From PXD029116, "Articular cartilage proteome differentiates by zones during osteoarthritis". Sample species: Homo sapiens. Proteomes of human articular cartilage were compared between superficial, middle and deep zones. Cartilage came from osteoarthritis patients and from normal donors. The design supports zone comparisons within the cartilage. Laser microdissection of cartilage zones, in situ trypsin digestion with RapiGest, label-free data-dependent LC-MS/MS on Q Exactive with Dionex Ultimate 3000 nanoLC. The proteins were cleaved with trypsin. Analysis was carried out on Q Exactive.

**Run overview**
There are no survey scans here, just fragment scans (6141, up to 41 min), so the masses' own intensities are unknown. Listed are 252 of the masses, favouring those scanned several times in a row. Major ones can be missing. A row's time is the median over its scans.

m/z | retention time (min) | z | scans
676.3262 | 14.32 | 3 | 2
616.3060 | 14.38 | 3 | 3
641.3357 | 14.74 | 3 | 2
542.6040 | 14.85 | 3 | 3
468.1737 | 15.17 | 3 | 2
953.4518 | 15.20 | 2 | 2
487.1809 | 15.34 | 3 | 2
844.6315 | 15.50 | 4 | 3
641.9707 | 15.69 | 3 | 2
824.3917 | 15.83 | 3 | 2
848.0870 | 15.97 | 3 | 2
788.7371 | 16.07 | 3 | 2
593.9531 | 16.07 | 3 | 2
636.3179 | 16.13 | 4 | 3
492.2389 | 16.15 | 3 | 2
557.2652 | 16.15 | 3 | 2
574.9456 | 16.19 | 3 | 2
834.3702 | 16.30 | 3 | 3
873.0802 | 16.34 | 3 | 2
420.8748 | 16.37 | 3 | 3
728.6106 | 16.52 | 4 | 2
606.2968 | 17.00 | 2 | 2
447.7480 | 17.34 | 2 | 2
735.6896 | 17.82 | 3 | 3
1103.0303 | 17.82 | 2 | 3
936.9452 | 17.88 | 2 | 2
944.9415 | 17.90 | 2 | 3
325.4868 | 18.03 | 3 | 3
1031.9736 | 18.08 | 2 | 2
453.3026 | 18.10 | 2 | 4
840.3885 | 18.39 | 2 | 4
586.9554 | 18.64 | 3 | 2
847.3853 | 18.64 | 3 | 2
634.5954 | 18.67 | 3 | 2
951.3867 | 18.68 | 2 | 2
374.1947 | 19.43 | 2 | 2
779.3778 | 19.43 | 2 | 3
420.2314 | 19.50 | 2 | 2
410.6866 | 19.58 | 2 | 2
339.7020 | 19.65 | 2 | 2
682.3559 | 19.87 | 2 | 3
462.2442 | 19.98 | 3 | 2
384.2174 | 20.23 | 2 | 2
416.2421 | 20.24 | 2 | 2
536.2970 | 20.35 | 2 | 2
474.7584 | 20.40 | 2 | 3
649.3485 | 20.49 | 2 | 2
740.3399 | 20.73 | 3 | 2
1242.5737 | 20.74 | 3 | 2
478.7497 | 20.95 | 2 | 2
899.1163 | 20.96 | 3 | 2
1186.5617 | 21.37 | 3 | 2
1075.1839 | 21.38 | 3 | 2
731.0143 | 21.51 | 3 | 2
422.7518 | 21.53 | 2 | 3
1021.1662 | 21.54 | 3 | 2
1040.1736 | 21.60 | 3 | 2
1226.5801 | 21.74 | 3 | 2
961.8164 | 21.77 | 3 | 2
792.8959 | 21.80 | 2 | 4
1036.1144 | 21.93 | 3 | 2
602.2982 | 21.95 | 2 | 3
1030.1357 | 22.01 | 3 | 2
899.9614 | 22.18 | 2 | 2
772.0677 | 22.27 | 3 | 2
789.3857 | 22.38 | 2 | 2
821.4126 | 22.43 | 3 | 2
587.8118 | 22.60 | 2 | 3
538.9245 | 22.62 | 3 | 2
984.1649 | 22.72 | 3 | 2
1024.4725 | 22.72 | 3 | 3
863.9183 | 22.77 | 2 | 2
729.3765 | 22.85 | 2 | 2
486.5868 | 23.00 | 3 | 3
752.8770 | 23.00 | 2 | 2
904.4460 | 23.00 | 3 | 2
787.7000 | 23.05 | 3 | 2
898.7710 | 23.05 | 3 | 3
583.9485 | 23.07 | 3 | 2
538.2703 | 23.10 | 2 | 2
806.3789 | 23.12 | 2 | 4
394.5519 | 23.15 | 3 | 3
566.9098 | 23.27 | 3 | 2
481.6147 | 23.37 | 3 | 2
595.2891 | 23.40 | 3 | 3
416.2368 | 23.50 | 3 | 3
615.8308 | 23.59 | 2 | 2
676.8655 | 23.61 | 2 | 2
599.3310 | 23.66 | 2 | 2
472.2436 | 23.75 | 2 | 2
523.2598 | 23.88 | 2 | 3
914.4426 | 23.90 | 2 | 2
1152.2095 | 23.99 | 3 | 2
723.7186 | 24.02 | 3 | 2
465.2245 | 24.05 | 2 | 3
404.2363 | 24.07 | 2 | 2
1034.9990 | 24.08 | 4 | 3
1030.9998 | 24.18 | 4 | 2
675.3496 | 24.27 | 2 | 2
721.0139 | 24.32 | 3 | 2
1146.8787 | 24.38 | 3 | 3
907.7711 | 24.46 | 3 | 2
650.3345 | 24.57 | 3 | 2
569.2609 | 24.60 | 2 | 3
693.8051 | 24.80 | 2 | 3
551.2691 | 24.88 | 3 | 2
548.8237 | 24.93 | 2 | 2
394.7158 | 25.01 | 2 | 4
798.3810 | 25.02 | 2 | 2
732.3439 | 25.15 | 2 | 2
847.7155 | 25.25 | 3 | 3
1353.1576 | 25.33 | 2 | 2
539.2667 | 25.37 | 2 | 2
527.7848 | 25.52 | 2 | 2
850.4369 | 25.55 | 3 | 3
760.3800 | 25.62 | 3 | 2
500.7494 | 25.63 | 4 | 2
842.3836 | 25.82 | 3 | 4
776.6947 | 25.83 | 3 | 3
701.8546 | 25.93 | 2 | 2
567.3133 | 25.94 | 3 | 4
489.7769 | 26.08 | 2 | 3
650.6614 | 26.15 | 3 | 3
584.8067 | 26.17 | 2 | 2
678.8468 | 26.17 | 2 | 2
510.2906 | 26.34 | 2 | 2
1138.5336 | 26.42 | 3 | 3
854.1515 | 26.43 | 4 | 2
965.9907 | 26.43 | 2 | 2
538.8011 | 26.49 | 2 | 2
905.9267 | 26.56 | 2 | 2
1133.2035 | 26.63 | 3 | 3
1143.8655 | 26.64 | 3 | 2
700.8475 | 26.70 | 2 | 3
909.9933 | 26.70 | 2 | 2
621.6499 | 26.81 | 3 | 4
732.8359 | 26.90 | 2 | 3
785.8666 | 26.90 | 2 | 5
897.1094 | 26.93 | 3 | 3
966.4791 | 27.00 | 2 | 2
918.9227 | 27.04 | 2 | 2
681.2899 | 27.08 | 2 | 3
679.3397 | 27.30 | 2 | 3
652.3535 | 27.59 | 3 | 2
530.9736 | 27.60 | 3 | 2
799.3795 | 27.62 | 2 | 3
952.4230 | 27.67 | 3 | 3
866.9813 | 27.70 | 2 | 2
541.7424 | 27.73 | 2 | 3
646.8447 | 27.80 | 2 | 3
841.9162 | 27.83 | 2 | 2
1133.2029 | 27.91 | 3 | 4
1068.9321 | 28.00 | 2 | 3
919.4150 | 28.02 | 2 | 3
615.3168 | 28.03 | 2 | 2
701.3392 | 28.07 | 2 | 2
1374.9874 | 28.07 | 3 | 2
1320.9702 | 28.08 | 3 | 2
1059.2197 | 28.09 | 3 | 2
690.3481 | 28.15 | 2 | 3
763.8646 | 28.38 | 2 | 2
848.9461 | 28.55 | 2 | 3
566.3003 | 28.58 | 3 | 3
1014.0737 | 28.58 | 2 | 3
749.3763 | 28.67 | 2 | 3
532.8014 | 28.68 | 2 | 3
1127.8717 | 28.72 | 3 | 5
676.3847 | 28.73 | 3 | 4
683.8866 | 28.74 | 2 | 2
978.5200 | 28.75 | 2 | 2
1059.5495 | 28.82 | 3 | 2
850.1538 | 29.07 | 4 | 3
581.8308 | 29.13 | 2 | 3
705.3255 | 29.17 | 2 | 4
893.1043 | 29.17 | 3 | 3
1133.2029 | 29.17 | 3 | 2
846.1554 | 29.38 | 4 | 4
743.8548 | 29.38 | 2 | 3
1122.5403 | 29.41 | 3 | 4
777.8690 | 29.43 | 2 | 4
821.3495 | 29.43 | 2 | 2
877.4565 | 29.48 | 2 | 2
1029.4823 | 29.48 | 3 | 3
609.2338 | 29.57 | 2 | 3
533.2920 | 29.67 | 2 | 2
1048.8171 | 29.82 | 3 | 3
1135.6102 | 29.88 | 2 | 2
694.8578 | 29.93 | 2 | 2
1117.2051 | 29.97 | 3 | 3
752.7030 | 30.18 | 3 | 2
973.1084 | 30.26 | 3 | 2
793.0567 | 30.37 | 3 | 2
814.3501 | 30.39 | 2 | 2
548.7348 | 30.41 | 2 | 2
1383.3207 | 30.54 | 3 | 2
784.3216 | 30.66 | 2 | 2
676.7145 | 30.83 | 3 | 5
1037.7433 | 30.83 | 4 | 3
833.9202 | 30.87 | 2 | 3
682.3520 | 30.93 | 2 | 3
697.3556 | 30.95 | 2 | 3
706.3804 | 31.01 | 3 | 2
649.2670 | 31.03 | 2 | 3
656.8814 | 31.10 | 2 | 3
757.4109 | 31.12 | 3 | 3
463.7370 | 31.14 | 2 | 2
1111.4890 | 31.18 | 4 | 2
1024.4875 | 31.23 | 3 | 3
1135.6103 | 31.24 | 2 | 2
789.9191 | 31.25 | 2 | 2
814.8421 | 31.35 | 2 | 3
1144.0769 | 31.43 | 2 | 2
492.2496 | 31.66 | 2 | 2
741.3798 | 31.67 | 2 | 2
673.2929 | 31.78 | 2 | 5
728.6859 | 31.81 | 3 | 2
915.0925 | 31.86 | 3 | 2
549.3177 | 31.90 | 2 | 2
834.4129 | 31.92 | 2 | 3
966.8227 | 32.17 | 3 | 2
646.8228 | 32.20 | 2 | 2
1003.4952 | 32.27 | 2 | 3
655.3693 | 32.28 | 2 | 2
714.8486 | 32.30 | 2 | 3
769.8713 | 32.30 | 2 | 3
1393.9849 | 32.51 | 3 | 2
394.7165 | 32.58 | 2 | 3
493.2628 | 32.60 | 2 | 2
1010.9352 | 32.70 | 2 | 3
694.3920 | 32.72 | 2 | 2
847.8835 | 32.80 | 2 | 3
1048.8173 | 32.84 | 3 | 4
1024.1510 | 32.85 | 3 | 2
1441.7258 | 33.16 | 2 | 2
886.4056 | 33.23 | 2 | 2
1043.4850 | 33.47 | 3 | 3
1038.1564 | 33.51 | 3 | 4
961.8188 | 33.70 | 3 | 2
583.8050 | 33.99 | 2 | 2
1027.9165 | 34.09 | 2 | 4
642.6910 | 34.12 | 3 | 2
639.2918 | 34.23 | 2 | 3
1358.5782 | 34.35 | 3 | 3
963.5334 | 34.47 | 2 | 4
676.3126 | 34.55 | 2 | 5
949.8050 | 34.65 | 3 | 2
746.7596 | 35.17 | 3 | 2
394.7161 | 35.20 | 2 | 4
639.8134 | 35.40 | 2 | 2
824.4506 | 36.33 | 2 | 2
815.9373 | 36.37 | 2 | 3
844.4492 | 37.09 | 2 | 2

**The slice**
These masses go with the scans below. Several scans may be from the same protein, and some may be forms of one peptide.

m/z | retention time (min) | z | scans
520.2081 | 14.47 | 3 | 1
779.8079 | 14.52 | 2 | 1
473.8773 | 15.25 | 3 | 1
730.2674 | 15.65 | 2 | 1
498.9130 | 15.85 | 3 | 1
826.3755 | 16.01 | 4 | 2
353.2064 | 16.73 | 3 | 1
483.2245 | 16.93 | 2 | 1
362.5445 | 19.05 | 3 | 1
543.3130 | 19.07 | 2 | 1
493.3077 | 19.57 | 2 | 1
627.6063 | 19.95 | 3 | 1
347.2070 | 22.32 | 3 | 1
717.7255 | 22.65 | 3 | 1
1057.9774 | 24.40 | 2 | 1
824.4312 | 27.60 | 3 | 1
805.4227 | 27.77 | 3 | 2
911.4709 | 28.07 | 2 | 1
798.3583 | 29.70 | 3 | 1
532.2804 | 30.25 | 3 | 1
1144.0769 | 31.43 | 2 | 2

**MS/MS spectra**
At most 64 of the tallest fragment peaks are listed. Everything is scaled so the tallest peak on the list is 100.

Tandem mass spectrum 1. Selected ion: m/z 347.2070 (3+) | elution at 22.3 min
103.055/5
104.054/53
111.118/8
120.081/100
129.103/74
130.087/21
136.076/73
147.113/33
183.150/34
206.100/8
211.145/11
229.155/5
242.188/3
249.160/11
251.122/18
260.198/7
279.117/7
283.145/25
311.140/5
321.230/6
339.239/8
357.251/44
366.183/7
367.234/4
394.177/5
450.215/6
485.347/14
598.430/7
Fragment assignments:
147.11,y1+ +K
260.20,y2+ +I
357.25,y3+ +P
485.35,y4+ +K
598.43,y5+ +I
279.12,b2+ +MF
129.10,y1-H2O+
130.09,y1-NH3+
242.19,y2-H2O+
339.24,y3-H2O+
251.12,a2+
183.15,PI-CO internal
211.15,PI internal
283.15,FY-CO internal
311.14,FY internal
104.05,imm(M)
120.08,imm(F)
136.08,imm(Y)
Call: MFYIKPIK
Confidence: 99%
Protein: Leukocyte cell-derived chemotaxin-2 (LECT2, O14960)

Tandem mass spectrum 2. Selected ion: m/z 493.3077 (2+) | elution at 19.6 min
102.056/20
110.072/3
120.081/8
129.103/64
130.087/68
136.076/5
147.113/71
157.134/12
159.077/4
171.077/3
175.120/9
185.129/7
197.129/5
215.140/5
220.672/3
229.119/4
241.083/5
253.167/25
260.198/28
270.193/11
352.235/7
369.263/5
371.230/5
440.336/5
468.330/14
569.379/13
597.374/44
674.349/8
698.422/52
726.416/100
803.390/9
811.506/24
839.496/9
Fragment assignments:
147.11,y1+ +K
260.20,y2+ +L
270.19,b2+ +LR
369.26,b3+ +V
468.33,b4+ +V
597.37,b5+ +E
726.42,b6+ +E
839.50,b7+ +L
129.10,y1-H2O+
130.09,y1-NH3+
371.23,y3-H2O+
253.17,b2-NH3+
352.24,b3-NH3+
440.34,a4+
569.38,a5+
698.42,a6+
811.51,a7+
229.12,VE internal
102.06,imm(E)
Call: LRVVEELK
Confidence: 99%
Protein: Chondroadherin (CHAD, O15335)

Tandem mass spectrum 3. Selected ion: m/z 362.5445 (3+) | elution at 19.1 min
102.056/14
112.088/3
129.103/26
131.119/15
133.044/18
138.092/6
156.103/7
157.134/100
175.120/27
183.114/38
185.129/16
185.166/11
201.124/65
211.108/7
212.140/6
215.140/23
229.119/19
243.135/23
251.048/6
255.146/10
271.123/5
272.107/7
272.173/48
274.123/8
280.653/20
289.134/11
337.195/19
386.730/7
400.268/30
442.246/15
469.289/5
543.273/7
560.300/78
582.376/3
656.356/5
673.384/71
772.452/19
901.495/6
Fragment assignments:
175.12,y1+ +R
272.17,y2+ +P
400.27,y3+ +K
560.30,y4+ +C(cam)
280.65,y4++
673.38,y5+ +L
337.20,y5++
772.45,y6+ +V
386.73,y6++
901.50,y7+ +E
185.13,b2+ +AL
255.15,y2-NH3+
543.27,y4-NH3+
656.36,y5-NH3+
442.25,y7-H2O++
157.13,a2+
201.12,EV-CO internal
211.11,EV-H2O internal
215.14,LE-CO internal
229.12,EV internal
243.14,LE internal
274.12,LC(cam) internal
289.13,C(cam)K internal
102.06,imm(E)
112.09,imm(R-NH3)
133.04,imm(C(cam))
Call: ALEVLC(cam)KPR
Confidence: 99%
Protein: Growth/differentiation factor 10 (GDF10, P55107)

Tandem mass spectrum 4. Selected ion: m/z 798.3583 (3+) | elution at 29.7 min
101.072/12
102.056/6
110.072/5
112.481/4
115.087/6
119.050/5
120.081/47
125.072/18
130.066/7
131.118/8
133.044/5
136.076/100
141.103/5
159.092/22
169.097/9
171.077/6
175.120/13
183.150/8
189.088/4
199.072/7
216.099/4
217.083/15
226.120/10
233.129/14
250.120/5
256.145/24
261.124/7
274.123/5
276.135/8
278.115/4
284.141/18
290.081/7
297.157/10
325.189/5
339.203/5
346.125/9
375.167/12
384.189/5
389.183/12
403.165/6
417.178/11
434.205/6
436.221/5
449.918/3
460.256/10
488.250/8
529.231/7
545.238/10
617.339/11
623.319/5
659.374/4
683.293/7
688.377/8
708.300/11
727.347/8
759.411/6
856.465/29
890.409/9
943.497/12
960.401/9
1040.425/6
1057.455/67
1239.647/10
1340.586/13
Fragment assignments:
175.12,y1+ +R
683.29,y5+
960.40,y7+ +YN
1057.46,y8+ +P
529.23,y8++
1340.59,y10+ +PW
274.12,b2+ +IC(cam)
403.17,b3+ +E
727.35,b7+
890.41,b8+ +Y
1040.43,y8-NH3+
375.17,a3+
278.12,GGY internal
325.19,PLGG internal
488.25,PLGGY internal
101.07,imm(Q)
102.06,imm(E)
133.04,imm(C(cam))
136.08,imm(Y)
159.09,imm(W)
Call: IC(cam)EPLGGYYPWPYNYQGC(cam)R
Confidence: 99%
Protein: Leukocyte cell-derived chemotaxin 1 (CNMD, O75829)
Apparently also in the isolation window: QSAFQYLQSTPAQSPAAGTVQGR (3+, m/z 798.40): b2+ 216.10, b4+ 434.21, y6+ 617.34, y7+ 688.38, y8+ 759.41, y9+ 856.47, y10+ 943.50, y13+ 1239.65

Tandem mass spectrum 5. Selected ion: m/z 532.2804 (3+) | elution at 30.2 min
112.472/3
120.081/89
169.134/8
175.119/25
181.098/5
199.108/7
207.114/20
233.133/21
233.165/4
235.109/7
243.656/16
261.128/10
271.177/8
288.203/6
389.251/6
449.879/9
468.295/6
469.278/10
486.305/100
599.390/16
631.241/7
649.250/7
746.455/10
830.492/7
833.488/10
Fragment assignments:
175.12,y1+ +R
288.20,y2+ +L
389.25,y3+ +T
486.31,y4+ +P
243.66,y4++
599.39,y5+ +L
746.46,y6+ +F
833.49,y7+ +S
261.13,b2+ +M(ox)I
649.25,b6+
271.18,y2-NH3+
468.30,y4-H2O+
469.28,y4-NH3+
631.24,b6-H2O+
233.13,a2+
181.10,PT-H2O internal
199.11,PT internal
207.11,SF-CO internal
235.11,SF internal
120.08,imm(F)
Call: M(ox)IEN(deam)GSLSFLPTLR
Confidence: 90%
Protein: Biglycan (BGN, P21810)

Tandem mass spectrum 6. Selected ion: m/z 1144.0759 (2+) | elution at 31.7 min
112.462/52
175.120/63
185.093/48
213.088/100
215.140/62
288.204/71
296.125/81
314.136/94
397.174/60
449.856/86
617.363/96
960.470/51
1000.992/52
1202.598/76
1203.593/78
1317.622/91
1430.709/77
Fragment assignments:
175.12,y1+ +R
288.20,y2+ +L
617.36,y5+ +ISE
960.47,y8+ +NND
1202.60,y10+ +LQ(deam)
1317.62,y11+ +D
1430.71,y12+ +L
215.14,a2+
185.09,SP internal
213.09,PD internal
296.13,PDT-H2O internal
314.14,PDT internal
1203.59,y10+ iso1
Call: EISPDTTLLDLQ(deam)NNDISELR
Confidence: 85%
Protein: Biglycan (BGN, P21810)

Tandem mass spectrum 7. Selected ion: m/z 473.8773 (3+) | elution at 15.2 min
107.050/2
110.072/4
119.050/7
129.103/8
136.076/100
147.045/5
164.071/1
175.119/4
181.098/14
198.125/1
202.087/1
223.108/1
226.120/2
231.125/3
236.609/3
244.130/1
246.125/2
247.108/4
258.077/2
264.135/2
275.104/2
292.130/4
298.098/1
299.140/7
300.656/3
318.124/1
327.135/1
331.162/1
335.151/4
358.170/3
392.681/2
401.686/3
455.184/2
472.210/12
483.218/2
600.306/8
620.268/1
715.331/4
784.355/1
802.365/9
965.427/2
Fragment assignments:
175.12,y1+ +R
335.15,y2+ +C(cam)
472.21,y3+ +H
236.61,y3++
600.31,y4+ +K
300.66,y4++
715.33,y5+ +N(deam)
358.17,y5++
802.37,y6+ +S
401.69,y6++
965.43,y7+ +Y
483.22,y7++
292.13,b2+ +YQ
318.12,y2-NH3+
784.36,y6-H2O+
392.68,y6-H2O++
620.27,y9-NH3++
275.10,b2-NH3+
264.14,a2+
244.13,N(deam)K internal
298.10,HC(cam) internal
299.14,YY-CO internal
327.14,YY internal
331.16,SN(deam)K internal
110.07,imm(H)
136.08,imm(Y)
Call: YQYYSN(deam)KHC(cam)R
Confidence: 99%
Protein: Phospholipase A2, membrane associated (PLA2G2A, P14555)

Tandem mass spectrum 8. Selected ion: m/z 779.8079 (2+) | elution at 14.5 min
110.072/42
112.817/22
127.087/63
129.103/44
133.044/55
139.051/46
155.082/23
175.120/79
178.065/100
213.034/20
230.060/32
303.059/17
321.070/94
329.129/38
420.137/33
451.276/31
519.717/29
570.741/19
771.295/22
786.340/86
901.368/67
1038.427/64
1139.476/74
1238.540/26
Fragment assignments:
175.12,y1+ +R
786.34,y5+
901.37,y6+ +D
1038.43,y7+ +H
519.72,y7++
1139.48,y8+ +T
1238.54,y9+ +V
321.07,b2+ +C(cam)C(cam)
420.14,b3+ +V
303.06,b2-H2O+
133.04,a1+
771.30,precursor-NH3++
110.07,imm(H)
Call: C(cam)C(cam)VTHDC(cam)C(cam)YKR
Confidence: 99%
Protein: Phospholipase A2, membrane associated (PLA2G2A, P14555)

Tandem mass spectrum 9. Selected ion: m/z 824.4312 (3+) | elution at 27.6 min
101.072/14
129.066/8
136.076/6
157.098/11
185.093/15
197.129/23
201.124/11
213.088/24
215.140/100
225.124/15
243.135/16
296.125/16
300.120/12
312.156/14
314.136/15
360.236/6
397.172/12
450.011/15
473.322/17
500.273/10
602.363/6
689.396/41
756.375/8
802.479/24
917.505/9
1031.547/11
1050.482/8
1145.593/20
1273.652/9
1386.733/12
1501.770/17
Fragment assignments: nothing assigned
Call: not identified

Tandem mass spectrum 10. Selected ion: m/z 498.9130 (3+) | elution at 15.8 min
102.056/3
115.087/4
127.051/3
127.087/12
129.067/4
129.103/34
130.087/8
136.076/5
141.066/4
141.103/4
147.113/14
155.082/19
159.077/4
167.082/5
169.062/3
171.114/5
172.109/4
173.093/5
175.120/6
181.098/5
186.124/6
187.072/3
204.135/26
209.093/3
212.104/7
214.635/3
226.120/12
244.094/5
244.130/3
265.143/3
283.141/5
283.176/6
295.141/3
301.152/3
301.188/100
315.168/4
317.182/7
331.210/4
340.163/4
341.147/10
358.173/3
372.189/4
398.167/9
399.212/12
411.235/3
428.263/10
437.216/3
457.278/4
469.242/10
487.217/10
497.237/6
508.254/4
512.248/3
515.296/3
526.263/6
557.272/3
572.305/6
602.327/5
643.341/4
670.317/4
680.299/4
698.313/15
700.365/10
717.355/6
Fragment assignments:
147.11,y1+ +K
204.14,y2+ +G
301.19,y3+ +P
457.28,y5+ +GV
572.31,y6+ +D
643.34,y7+ +A
700.37,y8+ +G
399.21,y9++ +P
301.15,b3+ +GDK
358.17,b4+ +G
487.22,b5+ +E
698.31,b8+ +PGG
129.10,y1-H2O+
130.09,y1-NH3+
186.12,y2-H2O+
283.18,y3-H2O+
283.14,b3-H2O+
340.16,b4-H2O+
341.15,b4-NH3+
680.30,b8-H2O+
670.32,a8+
127.09,PG-CO internal
129.07,GA internal
155.08,PG internal
159.08,GE-CO internal
169.06,GE-H2O internal
187.07,GE internal
212.10,PGG internal
226.12,PGA internal
244.09,GAD internal
244.13,DK internal
315.17,KGE internal
398.17,PGADG internal
437.22,PGGPGA internal
497.24,PGADGV internal
102.06,imm(E)
Call: GDKGEPGGPGADGVPGK
Confidence: 99%
Protein: Collagen alpha-1(III) chain (COL3A1, P02461)

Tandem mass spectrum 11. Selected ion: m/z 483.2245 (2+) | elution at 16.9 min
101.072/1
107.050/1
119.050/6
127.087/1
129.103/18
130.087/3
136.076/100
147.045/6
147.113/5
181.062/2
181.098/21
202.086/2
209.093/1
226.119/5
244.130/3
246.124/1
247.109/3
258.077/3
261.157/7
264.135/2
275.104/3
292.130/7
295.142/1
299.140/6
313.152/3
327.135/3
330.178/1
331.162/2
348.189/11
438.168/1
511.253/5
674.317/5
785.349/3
Against scan 7, the neutral mass is about 454.18 Da lighter. Recurring here: scan 7's b2+. Moved by the same mass: that scan's y5+ to 261.16 (y2+ here), y6+ to 348.19 (y3+ here), y7+ to 511.25 (y4+ here).
Fragment assignments:
147.11,y1+ +K
261.16,y2+ +N
348.19,y3+ +S
511.25,y4+ +Y
674.32,y5+ +Y
292.13,b2+ +YQ
129.10,y1-H2O+
130.09,y1-NH3+
244.13,y2-NH3+
330.18,y3-H2O+
331.16,y3-NH3+
785.35,y6-NH3+
275.10,b2-NH3+
438.17,b3-NH3+
264.14,a2+
299.14,YY-CO internal
327.14,YY internal
101.07,imm(Q)
136.08,imm(Y)
Call: YQYYSNK
Confidence: 99%
Protein: Phospholipase A2, membrane associated (PLA2G2A, P14555)

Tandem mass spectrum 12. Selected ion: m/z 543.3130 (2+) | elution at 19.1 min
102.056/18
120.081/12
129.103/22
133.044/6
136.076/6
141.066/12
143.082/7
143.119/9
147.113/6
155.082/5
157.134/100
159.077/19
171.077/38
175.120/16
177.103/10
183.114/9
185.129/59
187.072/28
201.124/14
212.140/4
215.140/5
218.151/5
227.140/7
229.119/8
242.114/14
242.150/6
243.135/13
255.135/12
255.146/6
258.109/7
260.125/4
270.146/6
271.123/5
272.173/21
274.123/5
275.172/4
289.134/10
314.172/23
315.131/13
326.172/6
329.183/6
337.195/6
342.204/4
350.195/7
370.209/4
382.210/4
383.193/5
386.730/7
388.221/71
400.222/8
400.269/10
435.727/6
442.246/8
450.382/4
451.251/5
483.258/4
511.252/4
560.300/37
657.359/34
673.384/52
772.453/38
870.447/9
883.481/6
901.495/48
The same neutral mass as scan 3, at another charge and at about the same time. The peaks in common include that scan's y2+, y3+, y4+, y5+, y5++, y6+, y6++ and y7+.
Fragment assignments:
175.12,y1+ +R
272.17,y2+ +P
400.27,y3+ +K
560.30,y4+ +C(cam)
673.38,y5+ +L
337.20,y5++
772.45,y6+ +V
386.73,y6++
901.50,y7+ +E
451.25,y7++
185.13,b2+ +AL
314.17,b3+ +E
255.15,y2-NH3+
883.48,y7-H2O+
442.25,y7-H2O++
157.13,a2+
201.12,EV-CO internal
215.14,LE-CO internal
229.12,EV internal
243.14,LE internal
274.12,LC(cam) internal
289.13,C(cam)K internal
342.20,LEV internal
102.06,imm(E)
133.04,imm(C(cam))
Call: ALEVLC(cam)KPR
Confidence: 99%
Protein: Growth/differentiation factor 10 (GDF10, P55107)

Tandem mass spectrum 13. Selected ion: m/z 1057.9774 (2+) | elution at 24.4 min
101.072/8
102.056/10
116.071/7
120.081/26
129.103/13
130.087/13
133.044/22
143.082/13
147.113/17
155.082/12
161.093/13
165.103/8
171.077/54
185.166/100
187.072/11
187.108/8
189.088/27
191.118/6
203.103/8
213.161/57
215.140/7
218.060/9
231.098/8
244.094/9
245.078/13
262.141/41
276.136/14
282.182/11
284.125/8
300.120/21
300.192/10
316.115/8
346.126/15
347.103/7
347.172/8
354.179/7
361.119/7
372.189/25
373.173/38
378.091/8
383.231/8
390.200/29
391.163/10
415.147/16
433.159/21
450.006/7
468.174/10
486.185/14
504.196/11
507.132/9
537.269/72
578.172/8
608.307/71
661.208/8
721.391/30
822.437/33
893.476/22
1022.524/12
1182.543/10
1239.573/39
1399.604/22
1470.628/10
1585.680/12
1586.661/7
Fragment assignments:
147.11,y1+ +K
262.14,y2+ +D
390.20,y3+ +Q
537.27,y4+ +F
608.31,y5+ +A
721.39,y6+ +L
822.44,y7+ +T
893.48,y8+ +A
1022.52,y9+ +E
1182.54,y10+ +C(cam)
1239.57,y11+ +G
1399.60,y12+ +C(cam)
1470.63,y13+ +A
1585.68,y14+ +D
213.16,b2+ +LV
300.19,b3+ +S
129.10,y1-H2O+
130.09,y1-NH3+
372.19,y3-H2O+
373.17,y3-NH3+
282.18,b3-H2O+
383.23,b4-H2O+
185.17,a2+
161.09,ST-CO internal
171.08,ST-H2O internal
187.07,DA internal
187.11,VS internal
189.09,ST internal
203.10,TE-CO internal
215.14,TL internal
218.06,C(cam)G internal
231.10,TE internal
244.09,QD internal
245.08,ED internal
276.14,FQ internal
316.12,EDA internal
346.13,TED internal
347.10,DAC(cam) internal
347.17,AFQ internal
361.12,C(cam)EA internal
378.09,C(cam)GC(cam) internal
391.16,FQD internal
433.16,STED internal
507.13,C(cam)GC(cam)E internal
101.07,imm(Q)
102.06,imm(E)
120.08,imm(F)
133.04,imm(C(cam))
Call: LVSTEDAC(cam)GC(cam)EATLAFQDK
Confidence: 99%
Protein: Matrilin-3 (MATN3, O15232)

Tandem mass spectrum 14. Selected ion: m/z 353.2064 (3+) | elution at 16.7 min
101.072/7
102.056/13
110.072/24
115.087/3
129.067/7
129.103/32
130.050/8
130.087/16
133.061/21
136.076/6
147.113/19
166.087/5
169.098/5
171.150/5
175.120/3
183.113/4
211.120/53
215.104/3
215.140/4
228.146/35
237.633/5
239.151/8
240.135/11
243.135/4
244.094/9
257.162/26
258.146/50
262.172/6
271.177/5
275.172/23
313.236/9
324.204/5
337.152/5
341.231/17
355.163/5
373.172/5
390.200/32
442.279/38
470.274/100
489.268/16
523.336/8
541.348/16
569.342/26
Fragment assignments:
147.11,y1+ +K
275.17,y2+ +Q
390.20,y3+ +D
489.27,y4+ +V
228.15,b2+ +AR
341.23,b3+ +L
470.27,b4+ +E
569.34,b5+ +V
129.10,y1-H2O+
130.09,y1-NH3+
257.16,y2-H2O+
258.15,y2-NH3+
373.17,y3-NH3+
211.12,b2-NH3+
324.20,b3-NH3+
313.24,a3+
442.28,a4+
541.35,a5+
215.10,VD internal
215.14,LE-CO internal
243.14,LE internal
244.09,DQ internal
101.07,imm(Q)
102.06,imm(E)
Call: ARLEVVDQK
Confidence: 99%
Protein: Growth/differentiation factor 10 (GDF10, P55107)

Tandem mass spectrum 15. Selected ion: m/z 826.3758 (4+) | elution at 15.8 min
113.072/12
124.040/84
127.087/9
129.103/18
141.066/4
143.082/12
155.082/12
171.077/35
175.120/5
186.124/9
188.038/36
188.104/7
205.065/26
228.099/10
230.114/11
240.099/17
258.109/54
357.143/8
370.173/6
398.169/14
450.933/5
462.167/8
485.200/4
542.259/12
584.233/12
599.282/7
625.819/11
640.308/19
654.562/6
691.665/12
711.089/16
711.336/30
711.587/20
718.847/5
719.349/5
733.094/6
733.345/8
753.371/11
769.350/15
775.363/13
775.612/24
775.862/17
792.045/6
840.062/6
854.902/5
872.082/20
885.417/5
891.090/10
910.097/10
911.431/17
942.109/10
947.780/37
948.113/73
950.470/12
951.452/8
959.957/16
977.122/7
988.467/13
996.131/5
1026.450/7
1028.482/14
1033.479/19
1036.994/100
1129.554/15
Fragment assignments:
175.12,y1+ +R
950.47,y10+
625.82,y13++ +SGR
718.85,y15++ +GE
854.90,y18++ +GSQ
911.43,y19++ +P(ox)
959.96,y20++ +P
640.31,y20+++
988.47,y21++ +G
1036.99,y22++ +P
691.67,y22+++
1129.55,y24++ +GK
753.37,y24+++
872.08,y28+++
891.09,y29+++ +G
910.10,y30+++ +G
947.78,y31+++ +P(ox)
1033.48,y34+++ +P(ox)GS
775.36,y34++++
205.07,b2+ +GM(ox)
462.17,b5+ +P(ox)GS
951.45,y20-NH3++
1028.48,y22-NH3++
141.07,b2-CH4SO+
398.17,b5-CH4SO+
228.10,P(ox)GG internal
240.10,P(ox)GS-H2O internal
258.11,P(ox)GS internal
357.14,PGSD internal
485.20,P(ox)GSP(ox)GG internal
542.26,PGSDGK internal
719.35,y15++ iso1
775.61,y34++++ iso1
775.86,y34++++ iso2
948.11,y31+++ iso1
Call: GM(ox)P(ox)GSP(ox)GGPGSDGKPGPP(ox)GSQGESGRP(ox)GPP(ox)GPSGPR
Confidence: 30%
Protein: Collagen alpha-1(III) chain (COL3A1, P02461), if the peptide is right

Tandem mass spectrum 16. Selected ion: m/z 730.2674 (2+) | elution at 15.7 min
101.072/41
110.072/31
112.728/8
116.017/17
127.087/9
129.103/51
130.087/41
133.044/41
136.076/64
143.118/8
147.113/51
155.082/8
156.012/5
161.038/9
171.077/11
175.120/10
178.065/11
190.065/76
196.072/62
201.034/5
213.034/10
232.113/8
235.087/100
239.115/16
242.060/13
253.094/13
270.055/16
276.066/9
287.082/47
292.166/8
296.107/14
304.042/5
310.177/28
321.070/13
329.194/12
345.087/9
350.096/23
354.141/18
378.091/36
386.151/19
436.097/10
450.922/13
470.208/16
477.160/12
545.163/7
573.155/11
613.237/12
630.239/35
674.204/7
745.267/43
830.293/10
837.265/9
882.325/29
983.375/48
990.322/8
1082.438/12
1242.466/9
Fragment assignments:
147.11,y1+ +K
310.18,y2+ +Y
470.21,y3+ +C(cam)
630.24,y4+ +C(cam)
745.27,y5+ +D
882.33,y6+ +H
983.38,y7+ +T
1082.44,y8+ +V
1242.47,y9+ +C(cam)
378.09,b2+ +(cam)-C(cam)C(cam)
477.16,b3+ +V
830.29,b6+ +THD
990.32,b7+ +C(cam)
129.10,y1-H2O+
130.09,y1-NH3+
292.17,y2-H2O+
190.07,a1+
350.10,a2+
239.12,TH internal
253.09,HD internal
276.07,DC(cam) internal
321.07,C(cam)C(cam) internal
354.14,THD internal
436.10,DC(cam)C(cam) internal
573.16,HDC(cam)C(cam) internal
110.07,imm(H)
133.04,imm(C(cam))
136.08,imm(Y)
Call: (cam)-C(cam)C(cam)VTHDC(cam)C(cam)YK
Confidence: 90%
Protein: Phospholipase A2, membrane associated (PLA2G2A, P14555)

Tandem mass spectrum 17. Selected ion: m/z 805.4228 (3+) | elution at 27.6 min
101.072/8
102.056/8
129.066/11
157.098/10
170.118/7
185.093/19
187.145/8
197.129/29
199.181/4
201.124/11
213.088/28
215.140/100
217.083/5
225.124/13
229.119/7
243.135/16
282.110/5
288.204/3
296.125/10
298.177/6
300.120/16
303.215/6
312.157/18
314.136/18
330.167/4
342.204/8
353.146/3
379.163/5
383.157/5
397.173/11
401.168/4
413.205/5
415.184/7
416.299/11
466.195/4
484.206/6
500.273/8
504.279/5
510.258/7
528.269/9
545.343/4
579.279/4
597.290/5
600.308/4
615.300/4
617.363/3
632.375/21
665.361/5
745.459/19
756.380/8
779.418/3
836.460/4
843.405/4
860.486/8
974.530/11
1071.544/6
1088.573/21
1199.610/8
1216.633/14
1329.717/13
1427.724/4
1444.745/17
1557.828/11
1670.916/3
Compared with scan 6, the neutral mass is about 127.11 Da heavier. Shifted by that mass: scan 6's y10+ to 1329.72 (y11+ here), y11+ to 1444.75 (y12+ here), y12+ to 1557.83 (y13+ here).
Fragment assignments:
303.22,y2+ +RK
416.30,y3+ +L
545.34,y4+ +E
632.38,y5+ +S
745.46,y6+ +I
860.49,y7+ +D
974.53,y8+ +N
1088.57,y9+ +N
1216.63,y10+ +Q
1329.72,y11+ +L
665.36,y11++
1444.75,y12+ +D
1557.83,y13+ +L
779.42,y13++
1670.92,y14+ +L
243.14,b2+ +EI
330.17,b3+ +S
1071.54,y9-NH3+
1199.61,y10-NH3+
600.31,y10-NH3++
1427.72,y12-NH3+
225.12,b2-H2O+
312.16,b3-H2O+
102.06,a1+
215.14,a2+
157.10,SP-CO internal
185.09,SP internal
201.12,IS internal
213.09,PD internal
217.08,DT internal
229.12,LD internal
282.11,SPD-H2O internal
296.13,PDT-H2O internal
298.18,ISP internal
300.12,SPD internal
314.14,PDT internal
342.20,LLD internal
401.17,SPDT internal
413.21,ISPD internal
415.18,PDTT internal
528.27,PDTTL internal
101.07,imm(Q)
Call: EISPDTTLLDLQNNDISELRK
Confidence: 99%
Protein: Biglycan (BGN, P21810)

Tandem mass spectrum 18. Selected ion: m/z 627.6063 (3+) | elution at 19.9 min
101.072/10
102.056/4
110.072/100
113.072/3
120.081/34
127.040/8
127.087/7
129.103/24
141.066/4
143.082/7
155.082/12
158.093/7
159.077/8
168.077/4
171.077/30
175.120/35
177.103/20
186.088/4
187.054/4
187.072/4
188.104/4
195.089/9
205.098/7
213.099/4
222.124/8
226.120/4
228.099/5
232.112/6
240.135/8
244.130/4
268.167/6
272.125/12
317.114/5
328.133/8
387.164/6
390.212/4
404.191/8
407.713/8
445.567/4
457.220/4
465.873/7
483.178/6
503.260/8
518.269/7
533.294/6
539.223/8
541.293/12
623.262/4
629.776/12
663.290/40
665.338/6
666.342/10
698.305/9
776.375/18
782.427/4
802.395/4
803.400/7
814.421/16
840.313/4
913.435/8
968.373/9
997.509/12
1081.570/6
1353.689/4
Fragment assignments:
175.12,y1+ +R
404.19,y3+ +ND
503.26,y4+ +V
663.29,y5+ +C(cam)
776.38,y6+ +I
913.44,y7+ +H
457.22,y7++
629.78,y10++ +GC(cam)Q
698.31,y11++ +H
328.13,b3+ +C(pyrocam)AL
623.26,b6+ +GTH
840.31,b8+ +GC(cam)
968.37,b9+ +Q
158.09,y1-NH3+
387.16,y3-NH3+
187.05,a2+
141.07,GT-H2O internal
159.08,GT internal
195.09,HG internal
483.18,HGC(cam)Q internal
101.07,imm(Q)
110.07,imm(H)
Call: C(pyrocam)ALGTHGC(cam)QHIC(cam)VNDR
Confidence: 70%
Protein: Matrilin-3 (MATN3, O15232), if the peptide is right

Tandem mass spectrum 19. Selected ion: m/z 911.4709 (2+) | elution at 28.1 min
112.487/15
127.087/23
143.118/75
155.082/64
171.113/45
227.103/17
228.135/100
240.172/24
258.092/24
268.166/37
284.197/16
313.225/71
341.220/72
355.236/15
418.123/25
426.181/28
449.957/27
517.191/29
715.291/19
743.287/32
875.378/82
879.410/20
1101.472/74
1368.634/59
Fragment assignments:
875.38,y7+
1101.47,y9+ +PE
1368.63,y12+ +PGI
171.11,b2+ +AV
228.14,b3+ +G
341.22,b4+ +I
143.12,a2+
313.23,a4+
127.09,PG-CO internal
155.08,PG internal
227.10,PE internal
258.09,PC(cam) internal
268.17,IPG internal
284.20,GII internal
418.12,PC(cam)C(cam) internal
517.19,PC(cam)C(cam)V internal
743.29,PEPC(cam)C(cam)V internal
Call: AVGIIPGIPEPC(cam)C(cam)VPDK
Confidence: 90%
Protein: Growth/differentiation factor 10 (GDF10, P55107)

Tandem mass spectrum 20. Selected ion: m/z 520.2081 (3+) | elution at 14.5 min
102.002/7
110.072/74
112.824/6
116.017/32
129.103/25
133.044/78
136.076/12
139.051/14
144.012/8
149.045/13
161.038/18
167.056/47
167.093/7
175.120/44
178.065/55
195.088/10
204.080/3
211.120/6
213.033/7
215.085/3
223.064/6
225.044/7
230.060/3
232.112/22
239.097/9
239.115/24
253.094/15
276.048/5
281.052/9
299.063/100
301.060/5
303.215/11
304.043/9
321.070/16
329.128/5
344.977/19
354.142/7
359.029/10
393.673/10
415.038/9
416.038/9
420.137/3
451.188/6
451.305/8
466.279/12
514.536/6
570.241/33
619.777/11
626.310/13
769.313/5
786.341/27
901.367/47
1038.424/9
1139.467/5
The same neutral mass as scan 8, at another charge and at about the same time. Recurring here: that scan's b2+, b3+, y1+, y5+, y6+, y7+ and y8+.
Fragment assignments:
175.12,y1+ +R
303.22,y2+ +K
466.28,y3+ +Y
626.31,y4+ +C(cam)
786.34,y5+ +C(cam)
393.67,y5++
901.37,y6+ +D
451.19,y6++
1038.42,y7+ +H
1139.47,y8+ +T
570.24,y8++
619.78,y9++ +V
321.07,b2+ +C(cam)C(cam)
420.14,b3+ +V
769.31,y5-NH3+
133.04,a1+
514.54,precursor-NH3+++
211.12,TH-CO internal
239.12,TH internal
253.09,HD internal
354.14,THD internal
110.07,imm(H)
136.08,imm(Y)
Call: C(cam)C(cam)VTHDC(cam)C(cam)YKR
Confidence: 99%
Protein: Phospholipase A2, membrane associated (PLA2G2A, P14555)

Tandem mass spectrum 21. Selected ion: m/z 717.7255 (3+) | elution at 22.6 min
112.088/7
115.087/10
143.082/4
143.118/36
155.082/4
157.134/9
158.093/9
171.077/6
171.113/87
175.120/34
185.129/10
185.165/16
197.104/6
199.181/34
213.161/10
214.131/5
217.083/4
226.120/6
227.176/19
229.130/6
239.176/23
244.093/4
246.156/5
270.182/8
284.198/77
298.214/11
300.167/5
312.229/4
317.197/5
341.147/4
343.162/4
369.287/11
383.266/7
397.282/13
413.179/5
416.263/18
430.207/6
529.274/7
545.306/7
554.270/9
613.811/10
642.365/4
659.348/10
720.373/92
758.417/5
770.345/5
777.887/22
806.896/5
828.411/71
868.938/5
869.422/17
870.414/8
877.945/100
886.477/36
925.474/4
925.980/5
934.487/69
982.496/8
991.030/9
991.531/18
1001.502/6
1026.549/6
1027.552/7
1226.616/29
Fragment assignments:
175.12,y1+ +R
246.16,y2+ +A
317.20,y3+ +A
416.26,y4+ +V
545.31,y5+ +E
659.35,y6+ +N
758.42,y7+ +V
886.48,y8+ +Q
1001.50,y9+ +D
1226.62,y11+ +PQ
613.81,y11++
720.37,y13++ +GR
777.89,y14++ +D
828.41,y15++ +T
877.95,y16++ +V
934.49,y17++ +I
991.03,y18++ +I
1026.55,y19++ +A
171.11,b2+ +VA
284.20,b3+ +I
397.28,b4+ +I
158.09,y1-NH3+
229.13,y2-NH3+
300.17,y3-NH3+
868.94,y16-H2O++
925.47,y17-H2O++
925.98,y17-NH3++
143.12,a2+
369.29,a4+
115.09,AA-CO internal
143.08,AA internal
157.13,AI-CO internal
185.13,AI internal
185.17,IV-CO internal
199.18,II-CO internal
213.16,IV internal
214.13,GR internal
217.08,TD internal
226.12,PQ internal
227.18,II internal
244.09,QD internal
298.21,AII internal
341.15,PQD internal
343.16,DQV internal
430.21,TDGR internal
112.09,imm(R-NH3)
991.53,y18++ iso1
Call: VAIIVTDGRPQDQVNEVAAR
Confidence: 99%
Protein: Matrilin-3 (MATN3, O15232)

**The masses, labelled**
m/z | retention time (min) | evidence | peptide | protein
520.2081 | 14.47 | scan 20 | C(cam)C(cam)VTHDC(cam)C(cam)YKR | PLA2G2A
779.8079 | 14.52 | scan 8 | C(cam)C(cam)VTHDC(cam)C(cam)YKR | PLA2G2A
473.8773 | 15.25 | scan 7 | YQYYSN(deam)KHC(cam)R | PLA2G2A
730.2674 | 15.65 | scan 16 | (cam)-C(cam)C(cam)VTHDC(cam)C(cam)YK | PLA2G2A
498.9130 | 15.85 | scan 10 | GDKGEPGGPGADGVPGK | COL3A1
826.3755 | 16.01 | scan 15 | GM(ox)P(ox)GSP(ox)GGPGSDGKPGPP(ox)GSQGESGRP(ox)GPP(ox)GPSGPR (only a guess) | COL3A1, if the peptide is right
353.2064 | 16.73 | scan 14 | ARLEVVDQK | GDF10
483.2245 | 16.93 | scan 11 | YQYYSNK | PLA2G2A
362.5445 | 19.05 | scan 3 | ALEVLC(cam)KPR | GDF10
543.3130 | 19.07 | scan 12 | ALEVLC(cam)KPR | GDF10
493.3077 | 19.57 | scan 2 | LRVVEELK | CHAD
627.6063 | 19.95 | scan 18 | C(pyrocam)ALGTHGC(cam)QHIC(cam)VNDR (uncertain) | MATN3, if the peptide is right
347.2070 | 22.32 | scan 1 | MFYIKPIK | LECT2
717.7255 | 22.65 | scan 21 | VAIIVTDGRPQDQVNEVAAR | MATN3
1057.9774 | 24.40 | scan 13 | LVSTEDAC(cam)GC(cam)EATLAFQDK | MATN3
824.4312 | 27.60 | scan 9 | unlabelled | -
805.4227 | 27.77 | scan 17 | EISPDTTLLDLQNNDISELRK | BGN
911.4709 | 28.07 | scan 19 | AVGIIPGIPEPC(cam)C(cam)VPDK | GDF10
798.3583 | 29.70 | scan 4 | IC(cam)EPLGGYYPWPYNYQGC(cam)R | CNMD
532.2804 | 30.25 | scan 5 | M(ox)IEN(deam)GSLSFLPTLR | BGN
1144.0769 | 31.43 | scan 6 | EISPDTTLLDLQ(deam)NNDISELR | BGN

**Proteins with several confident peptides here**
- Scans 3, 12, 14 and 19: 3 peptides of Growth/differentiation factor 10 (GDF10, P55107). These scans cover residues 104-112, 145-153 and 431-447 of its 478 residues.
- Scans 5, 6 and 17: 3 peptides of Biglycan (BGN, P21810). These scans cover residues 87-107 and 267-280 of its 368 residues.
- Scans 7, 8, 11, 16 and 20: 4 peptides of Phospholipase A2, membrane associated (PLA2G2A, P14555). These scans cover residues 63-73 and 129-138 of its 144 residues.
- Scans 13 and 21: 2 peptides of Matrilin-3 (MATN3, O15232). These scans cover residues 190-209 and 439-457 of its 486 residues. Scan 18 may belong here too.